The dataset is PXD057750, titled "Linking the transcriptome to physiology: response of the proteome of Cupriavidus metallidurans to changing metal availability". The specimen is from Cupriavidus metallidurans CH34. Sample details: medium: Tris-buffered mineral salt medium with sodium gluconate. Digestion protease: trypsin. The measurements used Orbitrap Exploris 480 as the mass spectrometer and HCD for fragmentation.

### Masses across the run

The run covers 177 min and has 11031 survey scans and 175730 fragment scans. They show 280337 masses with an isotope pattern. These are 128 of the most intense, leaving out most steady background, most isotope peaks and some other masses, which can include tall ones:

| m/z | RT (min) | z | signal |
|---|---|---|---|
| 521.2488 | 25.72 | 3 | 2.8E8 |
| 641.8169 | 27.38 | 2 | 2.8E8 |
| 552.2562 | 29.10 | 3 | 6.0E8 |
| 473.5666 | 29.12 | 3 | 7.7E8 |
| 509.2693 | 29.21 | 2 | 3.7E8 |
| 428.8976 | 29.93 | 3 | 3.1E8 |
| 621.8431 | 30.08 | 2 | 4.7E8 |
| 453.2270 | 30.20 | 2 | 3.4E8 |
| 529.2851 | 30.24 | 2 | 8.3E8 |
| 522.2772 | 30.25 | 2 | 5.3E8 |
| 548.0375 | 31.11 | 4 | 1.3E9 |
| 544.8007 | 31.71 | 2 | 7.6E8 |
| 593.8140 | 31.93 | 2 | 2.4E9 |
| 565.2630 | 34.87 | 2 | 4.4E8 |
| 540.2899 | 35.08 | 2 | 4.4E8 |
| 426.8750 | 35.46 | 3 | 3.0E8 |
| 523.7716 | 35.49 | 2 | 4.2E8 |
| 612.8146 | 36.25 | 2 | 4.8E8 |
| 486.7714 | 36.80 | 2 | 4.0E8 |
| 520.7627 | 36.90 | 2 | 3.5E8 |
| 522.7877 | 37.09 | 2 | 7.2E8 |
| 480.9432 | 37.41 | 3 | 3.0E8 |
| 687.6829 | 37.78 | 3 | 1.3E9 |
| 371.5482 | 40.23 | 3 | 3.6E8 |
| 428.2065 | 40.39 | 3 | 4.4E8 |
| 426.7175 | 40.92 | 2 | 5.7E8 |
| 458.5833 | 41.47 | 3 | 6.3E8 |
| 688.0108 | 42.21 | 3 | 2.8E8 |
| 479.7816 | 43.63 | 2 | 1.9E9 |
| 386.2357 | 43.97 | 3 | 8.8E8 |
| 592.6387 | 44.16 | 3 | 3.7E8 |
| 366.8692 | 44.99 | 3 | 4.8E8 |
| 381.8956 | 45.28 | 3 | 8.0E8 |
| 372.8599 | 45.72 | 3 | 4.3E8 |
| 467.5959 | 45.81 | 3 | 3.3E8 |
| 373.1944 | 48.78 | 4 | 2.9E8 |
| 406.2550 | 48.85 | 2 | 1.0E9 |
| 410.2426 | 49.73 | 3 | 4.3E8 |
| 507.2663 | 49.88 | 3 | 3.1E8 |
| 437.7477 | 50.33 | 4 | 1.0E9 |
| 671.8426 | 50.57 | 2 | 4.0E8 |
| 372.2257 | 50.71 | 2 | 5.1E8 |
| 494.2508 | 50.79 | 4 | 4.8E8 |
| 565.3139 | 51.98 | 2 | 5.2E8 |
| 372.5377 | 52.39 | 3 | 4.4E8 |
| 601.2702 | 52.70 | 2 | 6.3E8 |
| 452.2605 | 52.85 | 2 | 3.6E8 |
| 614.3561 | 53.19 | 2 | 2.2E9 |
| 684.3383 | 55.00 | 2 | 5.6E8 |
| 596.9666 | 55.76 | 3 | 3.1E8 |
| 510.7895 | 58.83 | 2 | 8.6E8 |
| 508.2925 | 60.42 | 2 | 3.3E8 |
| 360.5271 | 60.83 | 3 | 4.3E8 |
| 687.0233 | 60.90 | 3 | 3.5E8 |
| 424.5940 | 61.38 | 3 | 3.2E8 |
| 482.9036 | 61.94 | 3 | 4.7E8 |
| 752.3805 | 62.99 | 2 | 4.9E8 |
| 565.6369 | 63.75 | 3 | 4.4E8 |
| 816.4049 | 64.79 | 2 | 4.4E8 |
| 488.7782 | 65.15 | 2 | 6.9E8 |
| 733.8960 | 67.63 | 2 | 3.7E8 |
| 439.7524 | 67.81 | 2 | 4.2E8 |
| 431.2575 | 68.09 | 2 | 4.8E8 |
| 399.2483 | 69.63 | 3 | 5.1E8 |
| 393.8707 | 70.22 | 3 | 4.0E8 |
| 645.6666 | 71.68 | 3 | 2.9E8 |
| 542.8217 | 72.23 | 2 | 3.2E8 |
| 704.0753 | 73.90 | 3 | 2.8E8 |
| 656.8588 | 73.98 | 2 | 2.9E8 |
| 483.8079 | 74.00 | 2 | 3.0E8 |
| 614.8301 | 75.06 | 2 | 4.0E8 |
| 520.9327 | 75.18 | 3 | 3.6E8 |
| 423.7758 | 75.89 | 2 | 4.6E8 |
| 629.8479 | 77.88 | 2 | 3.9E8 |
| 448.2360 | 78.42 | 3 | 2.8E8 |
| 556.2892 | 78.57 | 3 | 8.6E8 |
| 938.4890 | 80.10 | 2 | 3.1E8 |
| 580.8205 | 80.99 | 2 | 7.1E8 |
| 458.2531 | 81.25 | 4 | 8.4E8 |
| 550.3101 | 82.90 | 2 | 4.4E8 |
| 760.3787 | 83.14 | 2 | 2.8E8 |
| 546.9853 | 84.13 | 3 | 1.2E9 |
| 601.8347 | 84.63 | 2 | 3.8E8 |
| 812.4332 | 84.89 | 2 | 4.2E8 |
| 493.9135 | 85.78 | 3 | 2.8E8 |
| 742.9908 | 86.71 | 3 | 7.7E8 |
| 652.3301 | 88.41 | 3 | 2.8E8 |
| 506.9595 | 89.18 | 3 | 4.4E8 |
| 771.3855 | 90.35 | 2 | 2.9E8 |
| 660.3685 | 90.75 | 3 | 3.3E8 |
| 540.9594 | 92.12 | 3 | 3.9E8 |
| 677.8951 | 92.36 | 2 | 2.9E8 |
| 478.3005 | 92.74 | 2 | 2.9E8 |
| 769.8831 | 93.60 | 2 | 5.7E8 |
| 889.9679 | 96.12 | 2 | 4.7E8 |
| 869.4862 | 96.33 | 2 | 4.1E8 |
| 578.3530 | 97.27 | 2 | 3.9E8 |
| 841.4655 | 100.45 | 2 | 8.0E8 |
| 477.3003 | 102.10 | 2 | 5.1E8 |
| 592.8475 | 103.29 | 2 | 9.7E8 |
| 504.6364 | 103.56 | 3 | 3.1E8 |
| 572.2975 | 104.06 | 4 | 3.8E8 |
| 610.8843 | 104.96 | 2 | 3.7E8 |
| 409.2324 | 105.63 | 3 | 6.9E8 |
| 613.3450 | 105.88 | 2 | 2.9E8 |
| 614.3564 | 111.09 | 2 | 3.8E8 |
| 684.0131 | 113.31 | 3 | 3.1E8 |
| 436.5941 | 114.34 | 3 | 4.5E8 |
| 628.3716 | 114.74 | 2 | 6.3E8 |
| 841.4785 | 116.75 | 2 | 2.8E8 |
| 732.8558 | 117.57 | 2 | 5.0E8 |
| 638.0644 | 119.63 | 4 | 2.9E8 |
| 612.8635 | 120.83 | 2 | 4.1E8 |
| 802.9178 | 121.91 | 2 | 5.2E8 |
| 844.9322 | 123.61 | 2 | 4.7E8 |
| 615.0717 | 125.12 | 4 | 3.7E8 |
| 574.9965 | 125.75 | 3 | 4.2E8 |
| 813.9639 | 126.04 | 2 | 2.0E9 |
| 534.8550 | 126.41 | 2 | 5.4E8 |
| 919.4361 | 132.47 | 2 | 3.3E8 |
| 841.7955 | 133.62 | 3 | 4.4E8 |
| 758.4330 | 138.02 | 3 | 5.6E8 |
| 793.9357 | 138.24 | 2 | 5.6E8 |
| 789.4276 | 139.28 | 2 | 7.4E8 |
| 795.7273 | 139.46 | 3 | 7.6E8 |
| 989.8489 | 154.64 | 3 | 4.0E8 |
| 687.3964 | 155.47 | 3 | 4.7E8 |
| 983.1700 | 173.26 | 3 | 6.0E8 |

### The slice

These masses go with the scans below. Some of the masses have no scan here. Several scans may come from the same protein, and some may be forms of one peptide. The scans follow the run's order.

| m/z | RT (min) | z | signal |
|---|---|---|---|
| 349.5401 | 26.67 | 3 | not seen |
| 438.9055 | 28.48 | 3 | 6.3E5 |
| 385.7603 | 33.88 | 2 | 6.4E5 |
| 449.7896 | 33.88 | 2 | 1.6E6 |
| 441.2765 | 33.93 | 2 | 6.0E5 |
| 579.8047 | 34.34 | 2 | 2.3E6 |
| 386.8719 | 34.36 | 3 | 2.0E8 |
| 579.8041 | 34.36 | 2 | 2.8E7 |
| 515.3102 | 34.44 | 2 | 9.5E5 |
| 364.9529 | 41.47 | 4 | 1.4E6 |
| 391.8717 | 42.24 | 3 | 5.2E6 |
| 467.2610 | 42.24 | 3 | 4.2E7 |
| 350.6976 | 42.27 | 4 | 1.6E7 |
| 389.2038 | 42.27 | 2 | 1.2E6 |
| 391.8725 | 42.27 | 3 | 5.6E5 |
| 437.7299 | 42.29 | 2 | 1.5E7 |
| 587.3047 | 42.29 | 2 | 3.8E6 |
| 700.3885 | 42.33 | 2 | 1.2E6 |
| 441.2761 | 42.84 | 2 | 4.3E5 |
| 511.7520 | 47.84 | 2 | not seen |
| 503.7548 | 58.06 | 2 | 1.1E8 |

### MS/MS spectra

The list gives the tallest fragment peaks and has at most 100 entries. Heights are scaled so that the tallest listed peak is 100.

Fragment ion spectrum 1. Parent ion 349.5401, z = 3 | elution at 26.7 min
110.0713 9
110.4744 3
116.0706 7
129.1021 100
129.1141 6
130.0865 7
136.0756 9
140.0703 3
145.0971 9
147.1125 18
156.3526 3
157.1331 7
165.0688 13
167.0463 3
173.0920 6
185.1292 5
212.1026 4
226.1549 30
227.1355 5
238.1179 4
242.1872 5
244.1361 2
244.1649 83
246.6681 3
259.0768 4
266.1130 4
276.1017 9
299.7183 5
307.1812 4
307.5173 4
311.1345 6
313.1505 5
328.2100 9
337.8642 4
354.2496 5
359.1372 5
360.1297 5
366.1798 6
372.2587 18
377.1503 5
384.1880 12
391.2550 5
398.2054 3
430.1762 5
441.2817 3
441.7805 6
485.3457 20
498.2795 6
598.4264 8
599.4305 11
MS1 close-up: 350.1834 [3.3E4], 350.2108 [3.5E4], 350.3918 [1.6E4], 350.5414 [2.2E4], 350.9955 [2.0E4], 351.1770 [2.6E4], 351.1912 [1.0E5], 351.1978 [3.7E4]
What it could be:
1. M[Oxidation]QTALLKPK via the M+1 peak - 99%
Protein: DNA-directed RNA polymerase subunit alpha (rpoA, Q1LI63)
Peak assignments: y1-H2O 129.1021 | y1-NH3 130.0865 | y1 147.1125 | b2-CH4SO 212.1026 | y2-H2O 226.1549 | y2-NH3 227.1355 | y2 244.1649 | b2-NH3 259.0768 | b2 276.1017 | y5 2+ 299.7183 | b3-CH4SO 313.1505 | y3-H2O 354.2496 | b3-H2O 359.1372 | y3 372.2587 | b3 377.1503 | b4-CH4SO 384.1880 | b4-H2O 430.1762 | y8-NH3 2+ 441.2817 | y8-NH3 2+ isotope 441.7805 | y4 485.3457 | y5 598.4264 | y5 isotope 599.4305

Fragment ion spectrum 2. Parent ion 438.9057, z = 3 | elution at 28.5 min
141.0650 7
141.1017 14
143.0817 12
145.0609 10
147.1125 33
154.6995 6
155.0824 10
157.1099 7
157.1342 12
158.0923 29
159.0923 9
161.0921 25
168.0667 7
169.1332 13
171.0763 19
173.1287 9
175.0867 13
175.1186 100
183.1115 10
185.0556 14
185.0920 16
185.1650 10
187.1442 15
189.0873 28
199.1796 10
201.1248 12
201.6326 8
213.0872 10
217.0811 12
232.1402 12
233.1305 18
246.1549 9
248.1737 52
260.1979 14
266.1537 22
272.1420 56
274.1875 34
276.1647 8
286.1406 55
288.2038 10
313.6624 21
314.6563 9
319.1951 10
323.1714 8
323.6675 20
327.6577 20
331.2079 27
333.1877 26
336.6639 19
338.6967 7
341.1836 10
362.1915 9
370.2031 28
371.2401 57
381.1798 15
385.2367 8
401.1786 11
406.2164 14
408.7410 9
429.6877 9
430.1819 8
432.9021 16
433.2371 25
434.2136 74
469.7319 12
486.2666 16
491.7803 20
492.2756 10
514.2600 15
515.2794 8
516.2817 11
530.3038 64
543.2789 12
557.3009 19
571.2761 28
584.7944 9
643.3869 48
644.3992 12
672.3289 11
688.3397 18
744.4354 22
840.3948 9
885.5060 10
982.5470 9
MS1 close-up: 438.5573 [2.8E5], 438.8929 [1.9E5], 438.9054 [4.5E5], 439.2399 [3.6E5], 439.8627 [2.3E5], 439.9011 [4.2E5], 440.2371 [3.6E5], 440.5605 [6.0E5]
What it could be:
1. RGYGHTLGNALR - 99%
Protein: DNA-directed RNA polymerase subunit alpha (rpoA, Q1LI63)
Peak assignments: y1-H2O 157.1099 | y1-NH3 158.0923 | y1 175.1186 | b5 2+ 286.1406 | y2 288.2038 | b6-H2O 2+ 327.6577 | b6 2+ 336.6639 | a4 406.2164 | parent-H2O 3+ 432.9021 | b4 434.2136 | b9-H2O 2+ 469.7319 | b10 2+ 514.2600 | y5 530.3038 | a5 543.2789 | b5 571.2761 | y6 643.3869 | y7 744.4354

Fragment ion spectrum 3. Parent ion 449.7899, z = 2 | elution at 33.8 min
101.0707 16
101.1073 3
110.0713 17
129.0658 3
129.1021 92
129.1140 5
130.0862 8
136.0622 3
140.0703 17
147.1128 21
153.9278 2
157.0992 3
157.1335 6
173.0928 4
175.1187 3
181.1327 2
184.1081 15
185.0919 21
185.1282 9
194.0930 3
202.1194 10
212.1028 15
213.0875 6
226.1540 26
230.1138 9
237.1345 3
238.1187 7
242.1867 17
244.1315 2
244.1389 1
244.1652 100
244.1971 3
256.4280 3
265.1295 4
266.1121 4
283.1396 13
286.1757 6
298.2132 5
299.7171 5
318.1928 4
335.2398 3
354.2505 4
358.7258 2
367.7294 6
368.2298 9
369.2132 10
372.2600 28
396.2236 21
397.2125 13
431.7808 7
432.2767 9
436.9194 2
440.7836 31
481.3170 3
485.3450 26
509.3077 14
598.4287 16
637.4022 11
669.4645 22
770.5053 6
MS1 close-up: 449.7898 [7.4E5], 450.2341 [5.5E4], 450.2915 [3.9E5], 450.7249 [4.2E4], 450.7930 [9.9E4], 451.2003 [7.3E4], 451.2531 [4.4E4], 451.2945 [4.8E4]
What it could be:
1. QTALLKPK - 99%
Protein: DNA-directed RNA polymerase subunit alpha (rpoA, Q1LI63)
Peak assignments: a1 101.0707 | immonium K 101.1073 | y1-H2O 129.1021 | y1-NH3 130.0862 | y1 147.1128 | internal AL-CO 157.1335 | internal TA 173.0928 | internal AL 185.1282 | a2 202.1194 | b2-H2O 212.1028 | b2-NH3 213.0875 | y2-H2O 226.1540 | b2 230.1138 | internal LK 242.1867 | y2 244.1652 | b3-H2O 283.1396 | internal TAL 286.1757 | internal ALL 298.2132 | y5 2+ 299.7171 | y6 2+ 335.2398 | y3-H2O 354.2505 | b7-H2O 2+ 367.7294 | y3 372.2600 | b4-H2O 396.2236 | b4-NH3 397.2125 | parent-H2O 2+ 440.7836 | y4 485.3450 | b5-H2O 509.3077 | y5 598.4287 | b6-H2O 637.4022 | y6 669.4645 | y7 770.5053

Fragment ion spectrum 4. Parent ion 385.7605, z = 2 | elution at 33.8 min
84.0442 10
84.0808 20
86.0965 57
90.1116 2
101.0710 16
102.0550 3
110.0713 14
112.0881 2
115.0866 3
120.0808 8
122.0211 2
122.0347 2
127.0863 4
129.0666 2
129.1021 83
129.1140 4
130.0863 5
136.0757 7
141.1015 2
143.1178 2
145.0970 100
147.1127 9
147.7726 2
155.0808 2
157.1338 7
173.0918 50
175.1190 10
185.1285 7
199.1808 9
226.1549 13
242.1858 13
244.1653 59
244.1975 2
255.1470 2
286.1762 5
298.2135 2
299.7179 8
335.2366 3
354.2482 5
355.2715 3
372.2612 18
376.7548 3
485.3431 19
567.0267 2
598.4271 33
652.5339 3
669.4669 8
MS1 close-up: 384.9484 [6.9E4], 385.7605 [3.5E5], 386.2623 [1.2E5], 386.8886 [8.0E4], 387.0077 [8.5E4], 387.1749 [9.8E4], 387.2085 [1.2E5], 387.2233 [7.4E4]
Compared with scan 3, the neutral mass is about 128.06 Da lighter. The two peak together, so the shorter may have broken off the longer in the ion source. Shared peaks include scan 3's y1, y2, y3, y4, y5, y5 2+, y6 and y6 2+.
What it could be:
1. TALLKPK - 99%
Protein: DNA-directed RNA polymerase subunit alpha (rpoA, Q1LI63)
Peak assignments: immonium K-NH3 84.0808 | immonium L/I 86.0965 | y1-H2O 129.1021 | y1-NH3 130.0863 | a2 145.0970 | y1 147.1127 | b2-H2O 155.0808 | internal AL-CO 157.1338 | b2 173.0918 | internal AL 185.1285 | y2-H2O 226.1549 | internal LK 242.1858 | y2 244.1653 | b3 286.1762 | internal ALL 298.2135 | y5 2+ 299.7179 | y6 2+ 335.2366 | y3-H2O 354.2482 | internal LLK 355.2715 | y3 372.2612 | parent-H2O 2+ 376.7548 | y4 485.3431 | y5 598.4271 | y6 669.4669

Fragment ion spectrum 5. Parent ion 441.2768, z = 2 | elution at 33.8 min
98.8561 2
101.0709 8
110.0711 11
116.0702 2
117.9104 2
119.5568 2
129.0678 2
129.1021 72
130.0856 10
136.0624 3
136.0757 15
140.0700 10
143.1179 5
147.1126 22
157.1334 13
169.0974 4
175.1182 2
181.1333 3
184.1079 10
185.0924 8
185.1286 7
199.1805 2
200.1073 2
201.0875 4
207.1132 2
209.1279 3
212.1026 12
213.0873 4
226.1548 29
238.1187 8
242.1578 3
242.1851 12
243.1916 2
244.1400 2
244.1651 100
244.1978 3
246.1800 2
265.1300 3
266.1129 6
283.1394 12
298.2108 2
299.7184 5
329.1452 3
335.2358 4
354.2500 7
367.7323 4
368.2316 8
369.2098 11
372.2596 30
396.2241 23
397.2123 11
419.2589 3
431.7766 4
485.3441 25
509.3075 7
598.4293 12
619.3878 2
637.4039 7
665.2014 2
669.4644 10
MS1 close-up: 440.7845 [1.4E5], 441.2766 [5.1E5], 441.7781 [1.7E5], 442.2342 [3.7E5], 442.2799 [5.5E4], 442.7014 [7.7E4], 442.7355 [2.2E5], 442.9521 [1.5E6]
Against scan 3, the neutral mass is about 17.03 Da lighter. Recurring here: that scan's y1, y2, y3, y4, y5, y5 2+, y6 and y6 2+. Moved by the same mass: scan 3's b2 to 213.0873.
What it could be:
1. [Gln->pyro-Glu]-QTALLKPK - 99%
Protein: DNA-directed RNA polymerase subunit alpha (rpoA, Q1LI63)
Peak assignments: immonium Q 101.0709 | y1-H2O 129.1021 | y1-NH3 130.0856 | y1 147.1126 | internal AL-CO 157.1334 | a2 185.0924 | internal AL 185.1286 | b2 213.0873 | y2-H2O 226.1548 | internal LK 242.1851 | y2 244.1651 | b3-H2O 266.1129 | internal ALL 298.2108 | y5 2+ 299.7184 | y6 2+ 335.2358 | y3-H2O 354.2500 | a4 369.2098 | y3 372.2596 | b4 397.2123 | y4 485.3441 | y5 598.4293 | y6 669.4644

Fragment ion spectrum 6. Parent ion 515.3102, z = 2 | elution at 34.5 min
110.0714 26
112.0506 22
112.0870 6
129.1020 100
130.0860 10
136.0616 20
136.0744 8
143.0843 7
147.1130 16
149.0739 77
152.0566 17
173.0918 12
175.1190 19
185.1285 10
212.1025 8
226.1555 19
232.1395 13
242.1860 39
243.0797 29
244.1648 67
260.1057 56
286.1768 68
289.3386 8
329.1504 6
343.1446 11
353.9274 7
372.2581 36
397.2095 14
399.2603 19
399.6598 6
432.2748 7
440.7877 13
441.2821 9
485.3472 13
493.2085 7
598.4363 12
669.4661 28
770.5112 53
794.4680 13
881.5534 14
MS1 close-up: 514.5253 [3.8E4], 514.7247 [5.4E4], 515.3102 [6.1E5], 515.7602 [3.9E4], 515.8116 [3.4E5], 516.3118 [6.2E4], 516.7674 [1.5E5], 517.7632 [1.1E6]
Relative to scan 3, this peptide measures about 131.04 Da heavier. The peaks in common include that scan's y1, y2, y3, y4, y5, y6 and y7.
What it could be:
1. MQTALLKPK - 99%
Protein: DNA-directed RNA polymerase subunit alpha (rpoA, Q1LI63)
Peak assignments: y1-H2O 129.1020 | y1-NH3 130.0860 | y1 147.1130 | y2-H2O 226.1555 | b2-NH3 243.0797 | y2 244.1648 | b2 260.1057 | internal TAL 286.1768 | b3-H2O 343.1446 | y3 372.2581 | internal TALL 399.2603 | y8-H2O 2+ 440.7877 | y8-NH3 2+ 441.2821 | y4 485.3472 | y5 598.4363 | y6 669.4661 | y7 770.5112 | y8-NH3 881.5534

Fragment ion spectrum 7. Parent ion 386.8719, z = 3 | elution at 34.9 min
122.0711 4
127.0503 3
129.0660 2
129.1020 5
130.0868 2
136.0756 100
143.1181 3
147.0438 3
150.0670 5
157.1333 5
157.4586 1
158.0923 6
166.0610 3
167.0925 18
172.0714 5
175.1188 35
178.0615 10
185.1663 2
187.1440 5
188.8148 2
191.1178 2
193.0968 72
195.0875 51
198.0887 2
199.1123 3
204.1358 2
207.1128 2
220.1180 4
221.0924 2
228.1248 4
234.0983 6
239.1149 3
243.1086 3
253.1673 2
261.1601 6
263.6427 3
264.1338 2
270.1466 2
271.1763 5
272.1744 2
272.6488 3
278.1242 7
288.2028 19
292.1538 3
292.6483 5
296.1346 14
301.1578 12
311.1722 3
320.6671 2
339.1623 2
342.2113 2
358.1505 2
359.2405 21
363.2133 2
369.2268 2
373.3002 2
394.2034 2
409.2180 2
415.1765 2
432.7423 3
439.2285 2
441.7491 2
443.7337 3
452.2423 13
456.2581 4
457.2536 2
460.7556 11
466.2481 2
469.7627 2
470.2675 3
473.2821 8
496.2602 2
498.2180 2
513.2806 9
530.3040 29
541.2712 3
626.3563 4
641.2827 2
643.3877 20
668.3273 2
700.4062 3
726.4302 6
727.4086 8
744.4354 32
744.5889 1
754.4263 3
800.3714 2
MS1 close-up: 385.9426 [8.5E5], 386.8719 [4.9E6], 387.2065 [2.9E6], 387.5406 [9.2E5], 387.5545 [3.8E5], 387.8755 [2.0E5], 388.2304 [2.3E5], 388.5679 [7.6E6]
Relative to scan 2, this peptide measures about 156.10 Da lighter. The peaks in common include that scan's y1, y2, y5, y6 and y7. Shifted by that mass: that scan's b5 to 415.1765 (b4 here).
What it could be:
1. GYGHTLGNALR - 99%
Protein: DNA-directed RNA polymerase subunit alpha (rpoA, Q1LI63)
Peak assignments: immonium Y 136.0756 | y1-NH3 158.0923 | internal GH-CO 167.0925 | internal GN 172.0714 | y1 175.1188 | a2 193.0968 | internal GH 195.0875 | b2 221.0924 | internal HT 239.1149 | internal GNA 243.1086 | y2-NH3 271.1763 | internal GHT-H2O 278.1242 | y2 288.2028 | internal GHT 296.1346 | y3-NH3 342.2113 | internal YGH 358.1505 | y3 359.2405 | internal GHTL 409.2180 | b4 415.1765 | y8-NH3 2+ 432.7423 | y4-NH3 456.2581 | y9-H2O 2+ 460.7556 | y9 2+ 469.7627 | y4 473.2821 | y5-NH3 513.2806 | y5 530.3040 | y6-NH3 626.3563 | y6 643.3877 | y7-H2O 726.4302 | y7-NH3 727.4086 | y7 744.4354 | b8 800.3714

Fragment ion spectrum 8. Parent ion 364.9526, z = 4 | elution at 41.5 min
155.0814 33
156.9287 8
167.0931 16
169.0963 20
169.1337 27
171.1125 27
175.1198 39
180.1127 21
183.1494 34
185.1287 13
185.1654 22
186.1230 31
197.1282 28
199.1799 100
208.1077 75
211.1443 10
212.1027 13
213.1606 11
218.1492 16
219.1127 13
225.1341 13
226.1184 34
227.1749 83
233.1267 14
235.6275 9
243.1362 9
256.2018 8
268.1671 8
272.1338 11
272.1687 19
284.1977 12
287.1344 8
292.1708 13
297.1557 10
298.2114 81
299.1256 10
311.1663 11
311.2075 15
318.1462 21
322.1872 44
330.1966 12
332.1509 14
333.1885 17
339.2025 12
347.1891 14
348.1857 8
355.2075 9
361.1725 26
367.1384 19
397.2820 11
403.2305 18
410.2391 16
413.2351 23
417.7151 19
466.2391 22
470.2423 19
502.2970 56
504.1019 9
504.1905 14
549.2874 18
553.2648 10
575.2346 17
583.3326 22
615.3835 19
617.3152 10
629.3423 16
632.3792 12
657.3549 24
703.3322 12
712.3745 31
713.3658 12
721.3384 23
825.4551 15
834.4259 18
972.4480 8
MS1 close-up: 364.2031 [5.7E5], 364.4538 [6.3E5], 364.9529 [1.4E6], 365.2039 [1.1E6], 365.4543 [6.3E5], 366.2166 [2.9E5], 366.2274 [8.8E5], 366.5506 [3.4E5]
What it could be:
1. IIAVEPLGDH[Carbamidomethyl]HAK - 70%
2. other - 30%
Protein: DNA-directed RNA polymerase subunit alpha (rpoA, Q1LI63), if the peptide is right
Peak assignments: a2 199.1799 | y2 218.1492 | b2 227.1749 | internal PLG 268.1671 | internal IAV 284.1977 | b3 298.2114 | y8 3+ 311.1663 | y3 355.2075 | y6 2+ 361.1725 | internal GDH[Carbamidomethyl] 367.1384 | b4 397.2820 | y7 2+ 417.7151 | y8 2+ 466.2391 | internal GDH[Carbamidomethyl]H 504.1905 | y4 549.2874 | y6-H2O 703.3322 | y6 721.3384 | y7 834.4259

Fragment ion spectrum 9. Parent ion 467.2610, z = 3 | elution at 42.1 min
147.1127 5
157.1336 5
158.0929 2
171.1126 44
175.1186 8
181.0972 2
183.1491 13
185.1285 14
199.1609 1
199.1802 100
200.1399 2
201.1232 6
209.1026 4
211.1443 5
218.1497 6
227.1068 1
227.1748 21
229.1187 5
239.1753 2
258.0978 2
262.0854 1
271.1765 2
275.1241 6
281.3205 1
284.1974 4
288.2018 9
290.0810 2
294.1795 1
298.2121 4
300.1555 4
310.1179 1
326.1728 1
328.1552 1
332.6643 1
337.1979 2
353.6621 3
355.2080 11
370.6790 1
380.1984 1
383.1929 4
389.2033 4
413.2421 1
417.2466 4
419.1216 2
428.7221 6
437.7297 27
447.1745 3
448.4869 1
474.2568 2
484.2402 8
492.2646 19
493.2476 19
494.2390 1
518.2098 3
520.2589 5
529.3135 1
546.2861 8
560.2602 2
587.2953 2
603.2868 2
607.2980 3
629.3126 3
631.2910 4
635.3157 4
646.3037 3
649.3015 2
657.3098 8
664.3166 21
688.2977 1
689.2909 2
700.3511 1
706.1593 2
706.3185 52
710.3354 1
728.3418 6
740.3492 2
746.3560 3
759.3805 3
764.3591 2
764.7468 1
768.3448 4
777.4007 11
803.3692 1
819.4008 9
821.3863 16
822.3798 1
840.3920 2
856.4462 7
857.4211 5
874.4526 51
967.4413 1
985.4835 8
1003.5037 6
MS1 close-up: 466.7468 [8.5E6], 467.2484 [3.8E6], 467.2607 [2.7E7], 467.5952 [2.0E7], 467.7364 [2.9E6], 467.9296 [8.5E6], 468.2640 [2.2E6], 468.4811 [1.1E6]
What it could be:
1. IIAVEPLGDHHAK - 99%
Protein: DNA-directed RNA polymerase subunit alpha (rpoA, Q1LI63)
Peak assignments: y1 147.1127 | internal IA-CO 157.1336 | internal AV 171.1126 | internal PL-CO 183.1491 | internal IA 185.1285 | a2 199.1802 | y2-H2O 200.1399 | y2-NH3 201.1232 | internal HA 209.1026 | internal PL 211.1443 | y2 218.1497 | b2 227.1748 | internal VE 229.1187 | internal HH 275.1241 | internal IAV 284.1974 | b3 298.2121 | internal AVE 300.1555 | internal VEP 326.1728 | y6 2+ 332.6643 | y3-H2O 337.1979 | y3 355.2080 | y7-H2O 2+ 380.1984 | internal PLGD 383.1929 | y7 2+ 389.2033 | internal IAVE 413.2421 | y8-H2O 2+ 428.7221 | y8 2+ 437.7297 | internal GDHH 447.1745 | y4-H2O 474.2568 | y4 492.2646 | y9-H2O 2+ 493.2476 | y5 607.2980 | y6-H2O 646.3037 | internal PLGDHH 657.3098 | y6 664.3166 | y7 777.4007 | y8-H2O 856.4462 | y8-NH3 857.4211 | y8 874.4526 | y9-H2O 985.4835 | y9 1003.5037

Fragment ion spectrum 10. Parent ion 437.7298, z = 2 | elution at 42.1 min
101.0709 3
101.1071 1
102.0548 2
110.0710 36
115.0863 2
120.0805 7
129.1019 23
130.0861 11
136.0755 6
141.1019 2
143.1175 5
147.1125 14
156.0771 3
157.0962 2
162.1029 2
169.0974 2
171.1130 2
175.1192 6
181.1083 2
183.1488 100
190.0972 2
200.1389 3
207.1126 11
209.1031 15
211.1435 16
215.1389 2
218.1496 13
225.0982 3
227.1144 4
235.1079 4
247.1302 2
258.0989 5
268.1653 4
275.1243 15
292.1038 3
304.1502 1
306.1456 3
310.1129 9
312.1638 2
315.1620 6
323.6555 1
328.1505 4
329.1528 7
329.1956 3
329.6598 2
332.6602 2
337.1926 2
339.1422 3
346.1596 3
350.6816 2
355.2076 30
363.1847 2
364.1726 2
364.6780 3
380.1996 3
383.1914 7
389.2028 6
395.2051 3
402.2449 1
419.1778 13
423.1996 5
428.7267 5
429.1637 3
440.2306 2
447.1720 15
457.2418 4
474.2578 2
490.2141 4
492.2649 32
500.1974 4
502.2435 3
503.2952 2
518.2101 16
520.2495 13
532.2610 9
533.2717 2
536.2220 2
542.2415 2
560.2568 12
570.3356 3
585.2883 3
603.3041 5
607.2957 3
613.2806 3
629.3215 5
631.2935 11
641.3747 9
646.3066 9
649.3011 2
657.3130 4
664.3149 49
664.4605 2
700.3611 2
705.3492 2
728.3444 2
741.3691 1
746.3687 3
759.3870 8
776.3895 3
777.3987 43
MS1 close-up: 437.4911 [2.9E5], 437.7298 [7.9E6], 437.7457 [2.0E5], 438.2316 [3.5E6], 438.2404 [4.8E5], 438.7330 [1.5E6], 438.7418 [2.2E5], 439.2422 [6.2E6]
Against scan 9, this peptide measures about 525.32 Da lighter. The peaks in common include that scan's y2, y3, y4, y5, y6, y6 2+, y7 and y7 2+.
What it could be:
1. PLGDHHAK - 99%
Protein: DNA-directed RNA polymerase subunit alpha (rpoA, Q1LI63)
Peak assignments: immonium K 101.1071 | immonium H 110.0710 | y1-H2O 129.1019 | y1-NH3 130.0861 | internal LG-CO 143.1175 | y1 147.1125 | internal LG 171.1130 | internal HA-CO 181.1083 | a2 183.1488 | y2-H2O 200.1389 | internal HA 209.1031 | b2 211.1435 | y2 218.1496 | internal HH-CO 247.1302 | b3 268.1653 | internal HH 275.1243 | y5 2+ 304.1502 | internal GDH 310.1129 | y6-H2O 2+ 323.6555 | y6 2+ 332.6602 | internal HHA 346.1596 | y3 355.2076 | b7 2+ 364.6780 | y7-H2O 2+ 380.1996 | b4 383.1914 | y7 2+ 389.2028 | internal LGDH 423.1996 | parent-H2O 2+ 428.7267 | internal GDHH 447.1720 | y4-H2O 474.2578 | y4 492.2649 | b5-H2O 502.2435 | b5 520.2495 | y5 607.2957 | y6-H2O 646.3066 | b6 657.3130 | y6 664.3149 | b7 728.3444 | y7-H2O 759.3870 | y7 777.3987

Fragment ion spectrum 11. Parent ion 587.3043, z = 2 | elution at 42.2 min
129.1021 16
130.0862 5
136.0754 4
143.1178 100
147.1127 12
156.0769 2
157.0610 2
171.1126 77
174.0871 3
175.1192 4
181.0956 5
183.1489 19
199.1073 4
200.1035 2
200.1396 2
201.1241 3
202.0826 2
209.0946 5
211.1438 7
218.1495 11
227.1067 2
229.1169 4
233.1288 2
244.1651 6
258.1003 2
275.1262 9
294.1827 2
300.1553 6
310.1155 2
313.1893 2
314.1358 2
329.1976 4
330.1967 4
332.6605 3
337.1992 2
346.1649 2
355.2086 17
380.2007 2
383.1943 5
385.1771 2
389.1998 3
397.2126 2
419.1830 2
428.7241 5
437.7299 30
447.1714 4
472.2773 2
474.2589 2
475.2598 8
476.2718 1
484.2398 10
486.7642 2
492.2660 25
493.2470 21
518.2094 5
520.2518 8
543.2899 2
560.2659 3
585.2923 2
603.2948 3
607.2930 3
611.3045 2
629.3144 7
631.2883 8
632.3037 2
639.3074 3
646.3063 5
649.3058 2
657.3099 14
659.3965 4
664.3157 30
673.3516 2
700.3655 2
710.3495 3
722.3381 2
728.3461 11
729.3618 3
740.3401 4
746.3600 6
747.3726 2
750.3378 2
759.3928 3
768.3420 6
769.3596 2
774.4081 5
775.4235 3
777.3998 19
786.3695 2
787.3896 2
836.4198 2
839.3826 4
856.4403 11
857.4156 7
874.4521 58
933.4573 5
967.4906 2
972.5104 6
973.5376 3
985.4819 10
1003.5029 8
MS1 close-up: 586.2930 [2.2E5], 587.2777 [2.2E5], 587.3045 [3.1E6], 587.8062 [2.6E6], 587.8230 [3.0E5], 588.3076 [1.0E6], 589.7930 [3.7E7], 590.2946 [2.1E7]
Compared with scan 9, the neutral mass is about 226.17 Da lighter. Shared peaks include scan 9's y5, y6, y6 2+, y7, y7 2+, y8, y8 2+ and y9.
What it could be:
1. AVEPLGDHHAK - 99%
Protein: DNA-directed RNA polymerase subunit alpha (rpoA, Q1LI63)
Peak assignments: y1-H2O 129.1021 | y1-NH3 130.0862 | a2 143.1178 | y1 147.1127 | b2 171.1126 | internal PL-CO 183.1489 | y2-H2O 200.1396 | y2-NH3 201.1241 | internal PL 211.1438 | y2 218.1495 | internal VE 229.1169 | internal HH 275.1262 | b3 300.1553 | internal GDH 310.1155 | y6 2+ 332.6605 | y3-H2O 337.1992 | internal HHA 346.1649 | y3 355.2086 | y7-H2O 2+ 380.2007 | internal PLGD 383.1943 | y7 2+ 389.1998 | y8-H2O 2+ 428.7241 | y8 2+ 437.7299 | internal GDHH 447.1714 | y4-H2O 474.2589 | y4 492.2660 | y9-H2O 2+ 493.2470 | internal PLGDH 520.2518 | y5 607.2930 | y6-H2O 646.3063 | internal PLGDHH 657.3099 | y6 664.3157 | y7-H2O 759.3928 | y7 777.3998 | y8-H2O 856.4403 | y8 874.4521 | y9-H2O 985.4819 | y9 1003.5029

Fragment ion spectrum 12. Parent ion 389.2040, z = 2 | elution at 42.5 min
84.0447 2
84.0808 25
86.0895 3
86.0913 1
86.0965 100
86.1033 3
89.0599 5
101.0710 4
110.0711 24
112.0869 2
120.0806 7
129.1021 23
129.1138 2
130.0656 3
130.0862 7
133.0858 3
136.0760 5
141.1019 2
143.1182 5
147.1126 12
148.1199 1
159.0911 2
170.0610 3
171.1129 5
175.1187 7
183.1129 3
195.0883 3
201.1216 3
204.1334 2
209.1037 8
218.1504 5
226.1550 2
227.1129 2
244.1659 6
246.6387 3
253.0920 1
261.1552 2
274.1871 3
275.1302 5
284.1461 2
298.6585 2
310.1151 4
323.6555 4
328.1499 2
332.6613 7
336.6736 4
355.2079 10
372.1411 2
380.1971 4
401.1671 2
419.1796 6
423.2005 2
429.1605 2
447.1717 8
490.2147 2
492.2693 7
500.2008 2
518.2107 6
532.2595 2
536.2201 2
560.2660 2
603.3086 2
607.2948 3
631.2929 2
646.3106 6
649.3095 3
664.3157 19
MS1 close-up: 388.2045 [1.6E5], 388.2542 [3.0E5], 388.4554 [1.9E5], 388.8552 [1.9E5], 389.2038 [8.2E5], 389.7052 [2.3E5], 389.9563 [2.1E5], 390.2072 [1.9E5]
Relative to scan 10, the neutral mass is about 97.05 Da lighter. The two peak together, so the shorter may have broken off the longer in the ion source. Recurring here: scan 10's y1, y2, y3, y4, y5, y6 and y6 2+. Shifted by that mass: that scan's b3 to 171.1129 (b2 here), b5 to 423.2005 (b4 here), b6 to 560.2660 (b5 here), b7 to 631.2929 (b6 here).
What it could be:
1. LGDHHAK - 99%
Protein: DNA-directed RNA polymerase subunit alpha (rpoA, Q1LI63)
Peak assignments: immonium K-NH3 84.0808 | immonium L/I 86.0965 | immonium H 110.0711 | y1-H2O 129.1021 | y1-NH3 130.0862 | a2 143.1182 | y1 147.1126 | b2 171.1129 | y2-NH3 201.1216 | internal HA 209.1037 | y2 218.1504 | y4 2+ 246.6387 | internal DH 253.0920 | internal GDH 310.1151 | y6-H2O 2+ 323.6555 | y6 2+ 332.6613 | y3 355.2079 | parent-H2O 2+ 380.1971 | b4 423.2005 | internal GDHH 447.1717 | y4 492.2693 | a5 532.2595 | b5 560.2660 | y5 607.2948 | b6 631.2929 | y6-H2O 646.3106 | y6 664.3157

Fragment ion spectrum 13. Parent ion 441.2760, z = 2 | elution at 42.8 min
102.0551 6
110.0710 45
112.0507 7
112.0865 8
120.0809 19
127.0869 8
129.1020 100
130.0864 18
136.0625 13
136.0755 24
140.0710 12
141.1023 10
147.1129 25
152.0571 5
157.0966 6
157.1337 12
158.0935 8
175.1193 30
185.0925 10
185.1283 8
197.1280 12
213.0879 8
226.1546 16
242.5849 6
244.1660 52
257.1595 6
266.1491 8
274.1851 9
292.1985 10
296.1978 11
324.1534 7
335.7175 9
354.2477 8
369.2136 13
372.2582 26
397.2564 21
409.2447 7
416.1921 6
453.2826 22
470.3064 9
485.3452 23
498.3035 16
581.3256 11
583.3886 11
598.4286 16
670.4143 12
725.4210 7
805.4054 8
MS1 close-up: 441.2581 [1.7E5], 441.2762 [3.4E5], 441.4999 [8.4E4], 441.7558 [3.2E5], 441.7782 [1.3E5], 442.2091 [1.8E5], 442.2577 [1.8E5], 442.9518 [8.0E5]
The same precursor as scan 5, but 9 min later. Recurring here: scan 5's b2, y1, y2, y3, y4 and y5.
What it could be:
1. [Gln->pyro-Glu]-QTALLKPK - 99%
Protein: DNA-directed RNA polymerase subunit alpha (rpoA, Q1LI63)
Peak assignments: y1-H2O 129.1020 | y1-NH3 130.0864 | y1 147.1129 | a2 185.0925 | b2 213.0879 | y2-H2O 226.1546 | y2 244.1660 | y3-H2O 354.2477 | y3 372.2582 | y4 485.3452 | y5 598.4286

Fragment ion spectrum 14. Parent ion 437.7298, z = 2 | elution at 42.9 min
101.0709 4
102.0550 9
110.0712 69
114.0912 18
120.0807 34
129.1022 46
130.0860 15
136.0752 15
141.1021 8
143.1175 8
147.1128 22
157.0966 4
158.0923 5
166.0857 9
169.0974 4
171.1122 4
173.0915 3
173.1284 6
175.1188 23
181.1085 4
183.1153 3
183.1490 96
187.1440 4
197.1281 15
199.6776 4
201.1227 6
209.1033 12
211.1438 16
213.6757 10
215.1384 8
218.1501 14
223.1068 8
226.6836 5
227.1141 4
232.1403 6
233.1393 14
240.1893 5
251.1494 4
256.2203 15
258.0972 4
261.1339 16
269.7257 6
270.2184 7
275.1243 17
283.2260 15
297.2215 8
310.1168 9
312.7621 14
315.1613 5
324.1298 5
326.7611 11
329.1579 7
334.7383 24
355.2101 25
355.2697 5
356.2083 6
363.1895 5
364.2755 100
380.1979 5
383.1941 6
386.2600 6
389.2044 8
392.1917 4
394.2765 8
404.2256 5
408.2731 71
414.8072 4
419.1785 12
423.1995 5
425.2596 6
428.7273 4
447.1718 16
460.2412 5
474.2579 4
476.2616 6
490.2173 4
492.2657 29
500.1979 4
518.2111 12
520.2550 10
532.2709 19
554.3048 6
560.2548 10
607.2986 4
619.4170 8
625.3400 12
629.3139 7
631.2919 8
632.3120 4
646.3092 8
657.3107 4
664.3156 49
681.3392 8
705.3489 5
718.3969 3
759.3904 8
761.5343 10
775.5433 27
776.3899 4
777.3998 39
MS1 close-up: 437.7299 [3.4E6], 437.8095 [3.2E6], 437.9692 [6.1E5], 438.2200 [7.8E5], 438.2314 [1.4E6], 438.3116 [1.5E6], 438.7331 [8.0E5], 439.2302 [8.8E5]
The same precursor as scan 10. The peaks in common include scan 10's y1, y2, y3, y4, y5, y6, y7 and y7 2+.
What it could be:
1. PLGDHHAK - 99%
Protein: DNA-directed RNA polymerase subunit alpha (rpoA, Q1LI63)
Peak assignments: immonium H 110.0712 | y1-H2O 129.1022 | y1-NH3 130.0860 | y1 147.1128 | a2 183.1490 | y2-NH3 201.1227 | b2 211.1438 | y2 218.1501 | internal GDH 310.1168 | b6 2+ 329.1579 | y3 355.2101 | y7-H2O 2+ 380.1979 | b4 383.1941 | y7 2+ 389.2044 | internal LGDH 423.1995 | parent-H2O 2+ 428.7273 | internal GDHH 447.1718 | y4-H2O 474.2579 | y4 492.2657 | b5 520.2550 | y5 607.2986 | a6 629.3139 | y6-H2O 646.3092 | b6 657.3107 | y6 664.3156 | y7-H2O 759.3904 | y7 777.3998

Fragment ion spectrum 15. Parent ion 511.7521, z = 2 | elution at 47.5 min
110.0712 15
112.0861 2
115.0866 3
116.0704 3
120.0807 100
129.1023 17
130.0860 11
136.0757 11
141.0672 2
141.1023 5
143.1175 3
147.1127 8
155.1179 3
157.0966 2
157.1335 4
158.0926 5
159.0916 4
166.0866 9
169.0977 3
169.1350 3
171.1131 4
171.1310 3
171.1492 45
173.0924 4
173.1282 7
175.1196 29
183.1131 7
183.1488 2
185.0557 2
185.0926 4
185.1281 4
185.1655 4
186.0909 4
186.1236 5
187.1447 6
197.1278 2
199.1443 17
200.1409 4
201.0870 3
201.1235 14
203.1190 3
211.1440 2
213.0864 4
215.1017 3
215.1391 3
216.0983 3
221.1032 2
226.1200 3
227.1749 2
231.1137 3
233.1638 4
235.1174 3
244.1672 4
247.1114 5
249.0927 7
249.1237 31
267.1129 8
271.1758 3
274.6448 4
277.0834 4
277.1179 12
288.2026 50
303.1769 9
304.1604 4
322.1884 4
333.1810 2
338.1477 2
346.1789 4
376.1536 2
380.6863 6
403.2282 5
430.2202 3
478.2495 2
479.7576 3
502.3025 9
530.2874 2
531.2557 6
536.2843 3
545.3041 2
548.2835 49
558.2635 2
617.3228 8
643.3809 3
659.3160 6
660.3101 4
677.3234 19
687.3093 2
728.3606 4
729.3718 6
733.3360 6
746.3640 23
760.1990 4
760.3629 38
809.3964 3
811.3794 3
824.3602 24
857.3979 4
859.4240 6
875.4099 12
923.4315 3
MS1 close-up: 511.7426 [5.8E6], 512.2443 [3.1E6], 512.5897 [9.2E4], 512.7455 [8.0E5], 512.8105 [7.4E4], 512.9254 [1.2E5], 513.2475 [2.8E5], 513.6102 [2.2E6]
What it could be:
1. VVM[Oxidation]EPFER - 99%
Protein: DNA-directed RNA polymerase subunit alpha (rpoA, Q1LI63)
Peak assignments: immonium R-NH3 112.0861 | immonium F 120.0807 | y1-NH3 158.0926 | a2 171.1492 | y1 175.1196 | b2 199.1443 | y4 2+ 274.6448 | y2 304.1604 | b3 346.1789 | internal VM[Oxidation]E 376.1536 | y4-NH3 531.2557 | y4 548.2835 | y5-H2O 659.3160 | y5 677.3234 | y6-CH4SO 760.3629 | y6 824.3602 | y7 923.4315
Likely interfering peptide: FEEDVDIR/2 at m/z 511.74, with b2 277.1179 | y2 288.2026 | y3 403.2282 | y5 617.3228 | y6 746.3640 | y7 875.4099

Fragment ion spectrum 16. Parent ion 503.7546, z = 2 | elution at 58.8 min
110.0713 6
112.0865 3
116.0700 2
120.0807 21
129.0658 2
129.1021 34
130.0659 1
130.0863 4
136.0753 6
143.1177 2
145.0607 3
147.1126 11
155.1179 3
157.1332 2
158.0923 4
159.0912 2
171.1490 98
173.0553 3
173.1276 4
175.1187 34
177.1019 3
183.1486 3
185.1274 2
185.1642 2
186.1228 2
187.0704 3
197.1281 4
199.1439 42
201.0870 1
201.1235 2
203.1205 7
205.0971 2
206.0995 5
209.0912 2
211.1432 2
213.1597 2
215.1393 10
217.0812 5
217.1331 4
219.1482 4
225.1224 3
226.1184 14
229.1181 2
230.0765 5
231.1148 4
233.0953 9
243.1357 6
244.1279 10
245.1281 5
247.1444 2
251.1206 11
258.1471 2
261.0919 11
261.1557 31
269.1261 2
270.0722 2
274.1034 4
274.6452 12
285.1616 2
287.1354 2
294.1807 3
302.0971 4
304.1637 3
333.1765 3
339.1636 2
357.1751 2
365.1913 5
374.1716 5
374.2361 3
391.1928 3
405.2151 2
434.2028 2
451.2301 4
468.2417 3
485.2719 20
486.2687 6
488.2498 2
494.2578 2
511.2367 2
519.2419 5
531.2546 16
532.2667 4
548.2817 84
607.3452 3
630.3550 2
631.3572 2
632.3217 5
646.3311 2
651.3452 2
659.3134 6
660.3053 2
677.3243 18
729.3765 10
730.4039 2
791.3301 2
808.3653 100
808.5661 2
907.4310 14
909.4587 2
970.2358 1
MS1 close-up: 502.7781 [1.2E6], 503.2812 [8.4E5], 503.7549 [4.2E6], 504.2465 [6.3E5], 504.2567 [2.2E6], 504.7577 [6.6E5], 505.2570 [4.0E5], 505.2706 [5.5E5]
Relative to scan 15, this peptide measures about 16.00 Da lighter. Recurring here: that scan's b2, y1, y2, y4, y4 2+ and y5. Shifted by that mass: scan 15's y6 to 808.3653, y7 to 907.4310.
What it could be:
1. VVMEPFER - 99%
Protein: DNA-directed RNA polymerase subunit alpha (rpoA, Q1LI63)
Peak assignments: immonium R-NH3 112.0865 | immonium F 120.0807 | y1-NH3 158.0923 | a2 171.1490 | y1 175.1187 | b2 199.1439 | internal VM-CO 203.1205 | internal PF-CO 217.1331 | internal VM 231.1148 | internal ME-CO 233.0953 | internal PF 245.1281 | internal ME 261.0919 | y4 2+ 274.6452 | y2-NH3 287.1354 | y2 304.1637 | y5 2+ 339.1636 | internal EPF 374.1716 | y3-NH3 434.2028 | y3 451.2301 | y4-NH3 531.2546 | y4 548.2817 | y5-H2O 659.3134 | y5 677.3243 | y6 808.3653 | y7 907.4310

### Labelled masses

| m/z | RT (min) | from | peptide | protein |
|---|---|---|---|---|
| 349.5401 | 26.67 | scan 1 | M[Oxidation]QTALLKPK via the M+1 peak | rpoA |
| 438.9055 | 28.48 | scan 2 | RGYGHTLGNALR | rpoA |
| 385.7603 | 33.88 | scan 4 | TALLKPK | rpoA |
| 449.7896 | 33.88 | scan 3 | QTALLKPK | rpoA |
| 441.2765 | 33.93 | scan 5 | [Gln->pyro-Glu]-QTALLKPK | rpoA |
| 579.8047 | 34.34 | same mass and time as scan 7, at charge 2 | GYGHTLGNALR | rpoA |
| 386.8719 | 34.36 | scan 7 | GYGHTLGNALR | rpoA |
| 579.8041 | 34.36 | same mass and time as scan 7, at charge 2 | GYGHTLGNALR | rpoA |
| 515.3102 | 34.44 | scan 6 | MQTALLKPK | rpoA |
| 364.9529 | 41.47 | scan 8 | IIAVEPLGDH[Carbamidomethyl]HAK (uncertain) | rpoA, if the peptide is right |
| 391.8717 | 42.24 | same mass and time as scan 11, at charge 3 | AVEPLGDHHAK | rpoA |
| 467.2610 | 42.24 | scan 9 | IIAVEPLGDHHAK | rpoA |
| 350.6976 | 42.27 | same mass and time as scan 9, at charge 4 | IIAVEPLGDHHAK | rpoA |
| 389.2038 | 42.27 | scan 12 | LGDHHAK | rpoA |
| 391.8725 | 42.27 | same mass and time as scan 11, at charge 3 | AVEPLGDHHAK | rpoA |
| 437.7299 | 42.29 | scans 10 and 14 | PLGDHHAK | rpoA |
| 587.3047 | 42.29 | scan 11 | AVEPLGDHHAK | rpoA |
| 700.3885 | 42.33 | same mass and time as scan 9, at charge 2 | IIAVEPLGDHHAK | rpoA |
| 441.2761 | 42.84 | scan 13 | [Gln->pyro-Glu]-QTALLKPK | rpoA |
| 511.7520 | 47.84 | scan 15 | VVM[Oxidation]EPFER | rpoA |
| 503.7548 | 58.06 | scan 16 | VVMEPFER | rpoA |

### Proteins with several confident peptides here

- Scans 1, 2, 3, 4, 5, 6, 7, 9, 10, 11, 12, 13, 14, 15 and 16: 10 peptides of DNA-directed RNA polymerase subunit alpha (rpoA, Q1LI63). These scans cover residues 1-41 of its 326 residues. Scan 8 may belong here too.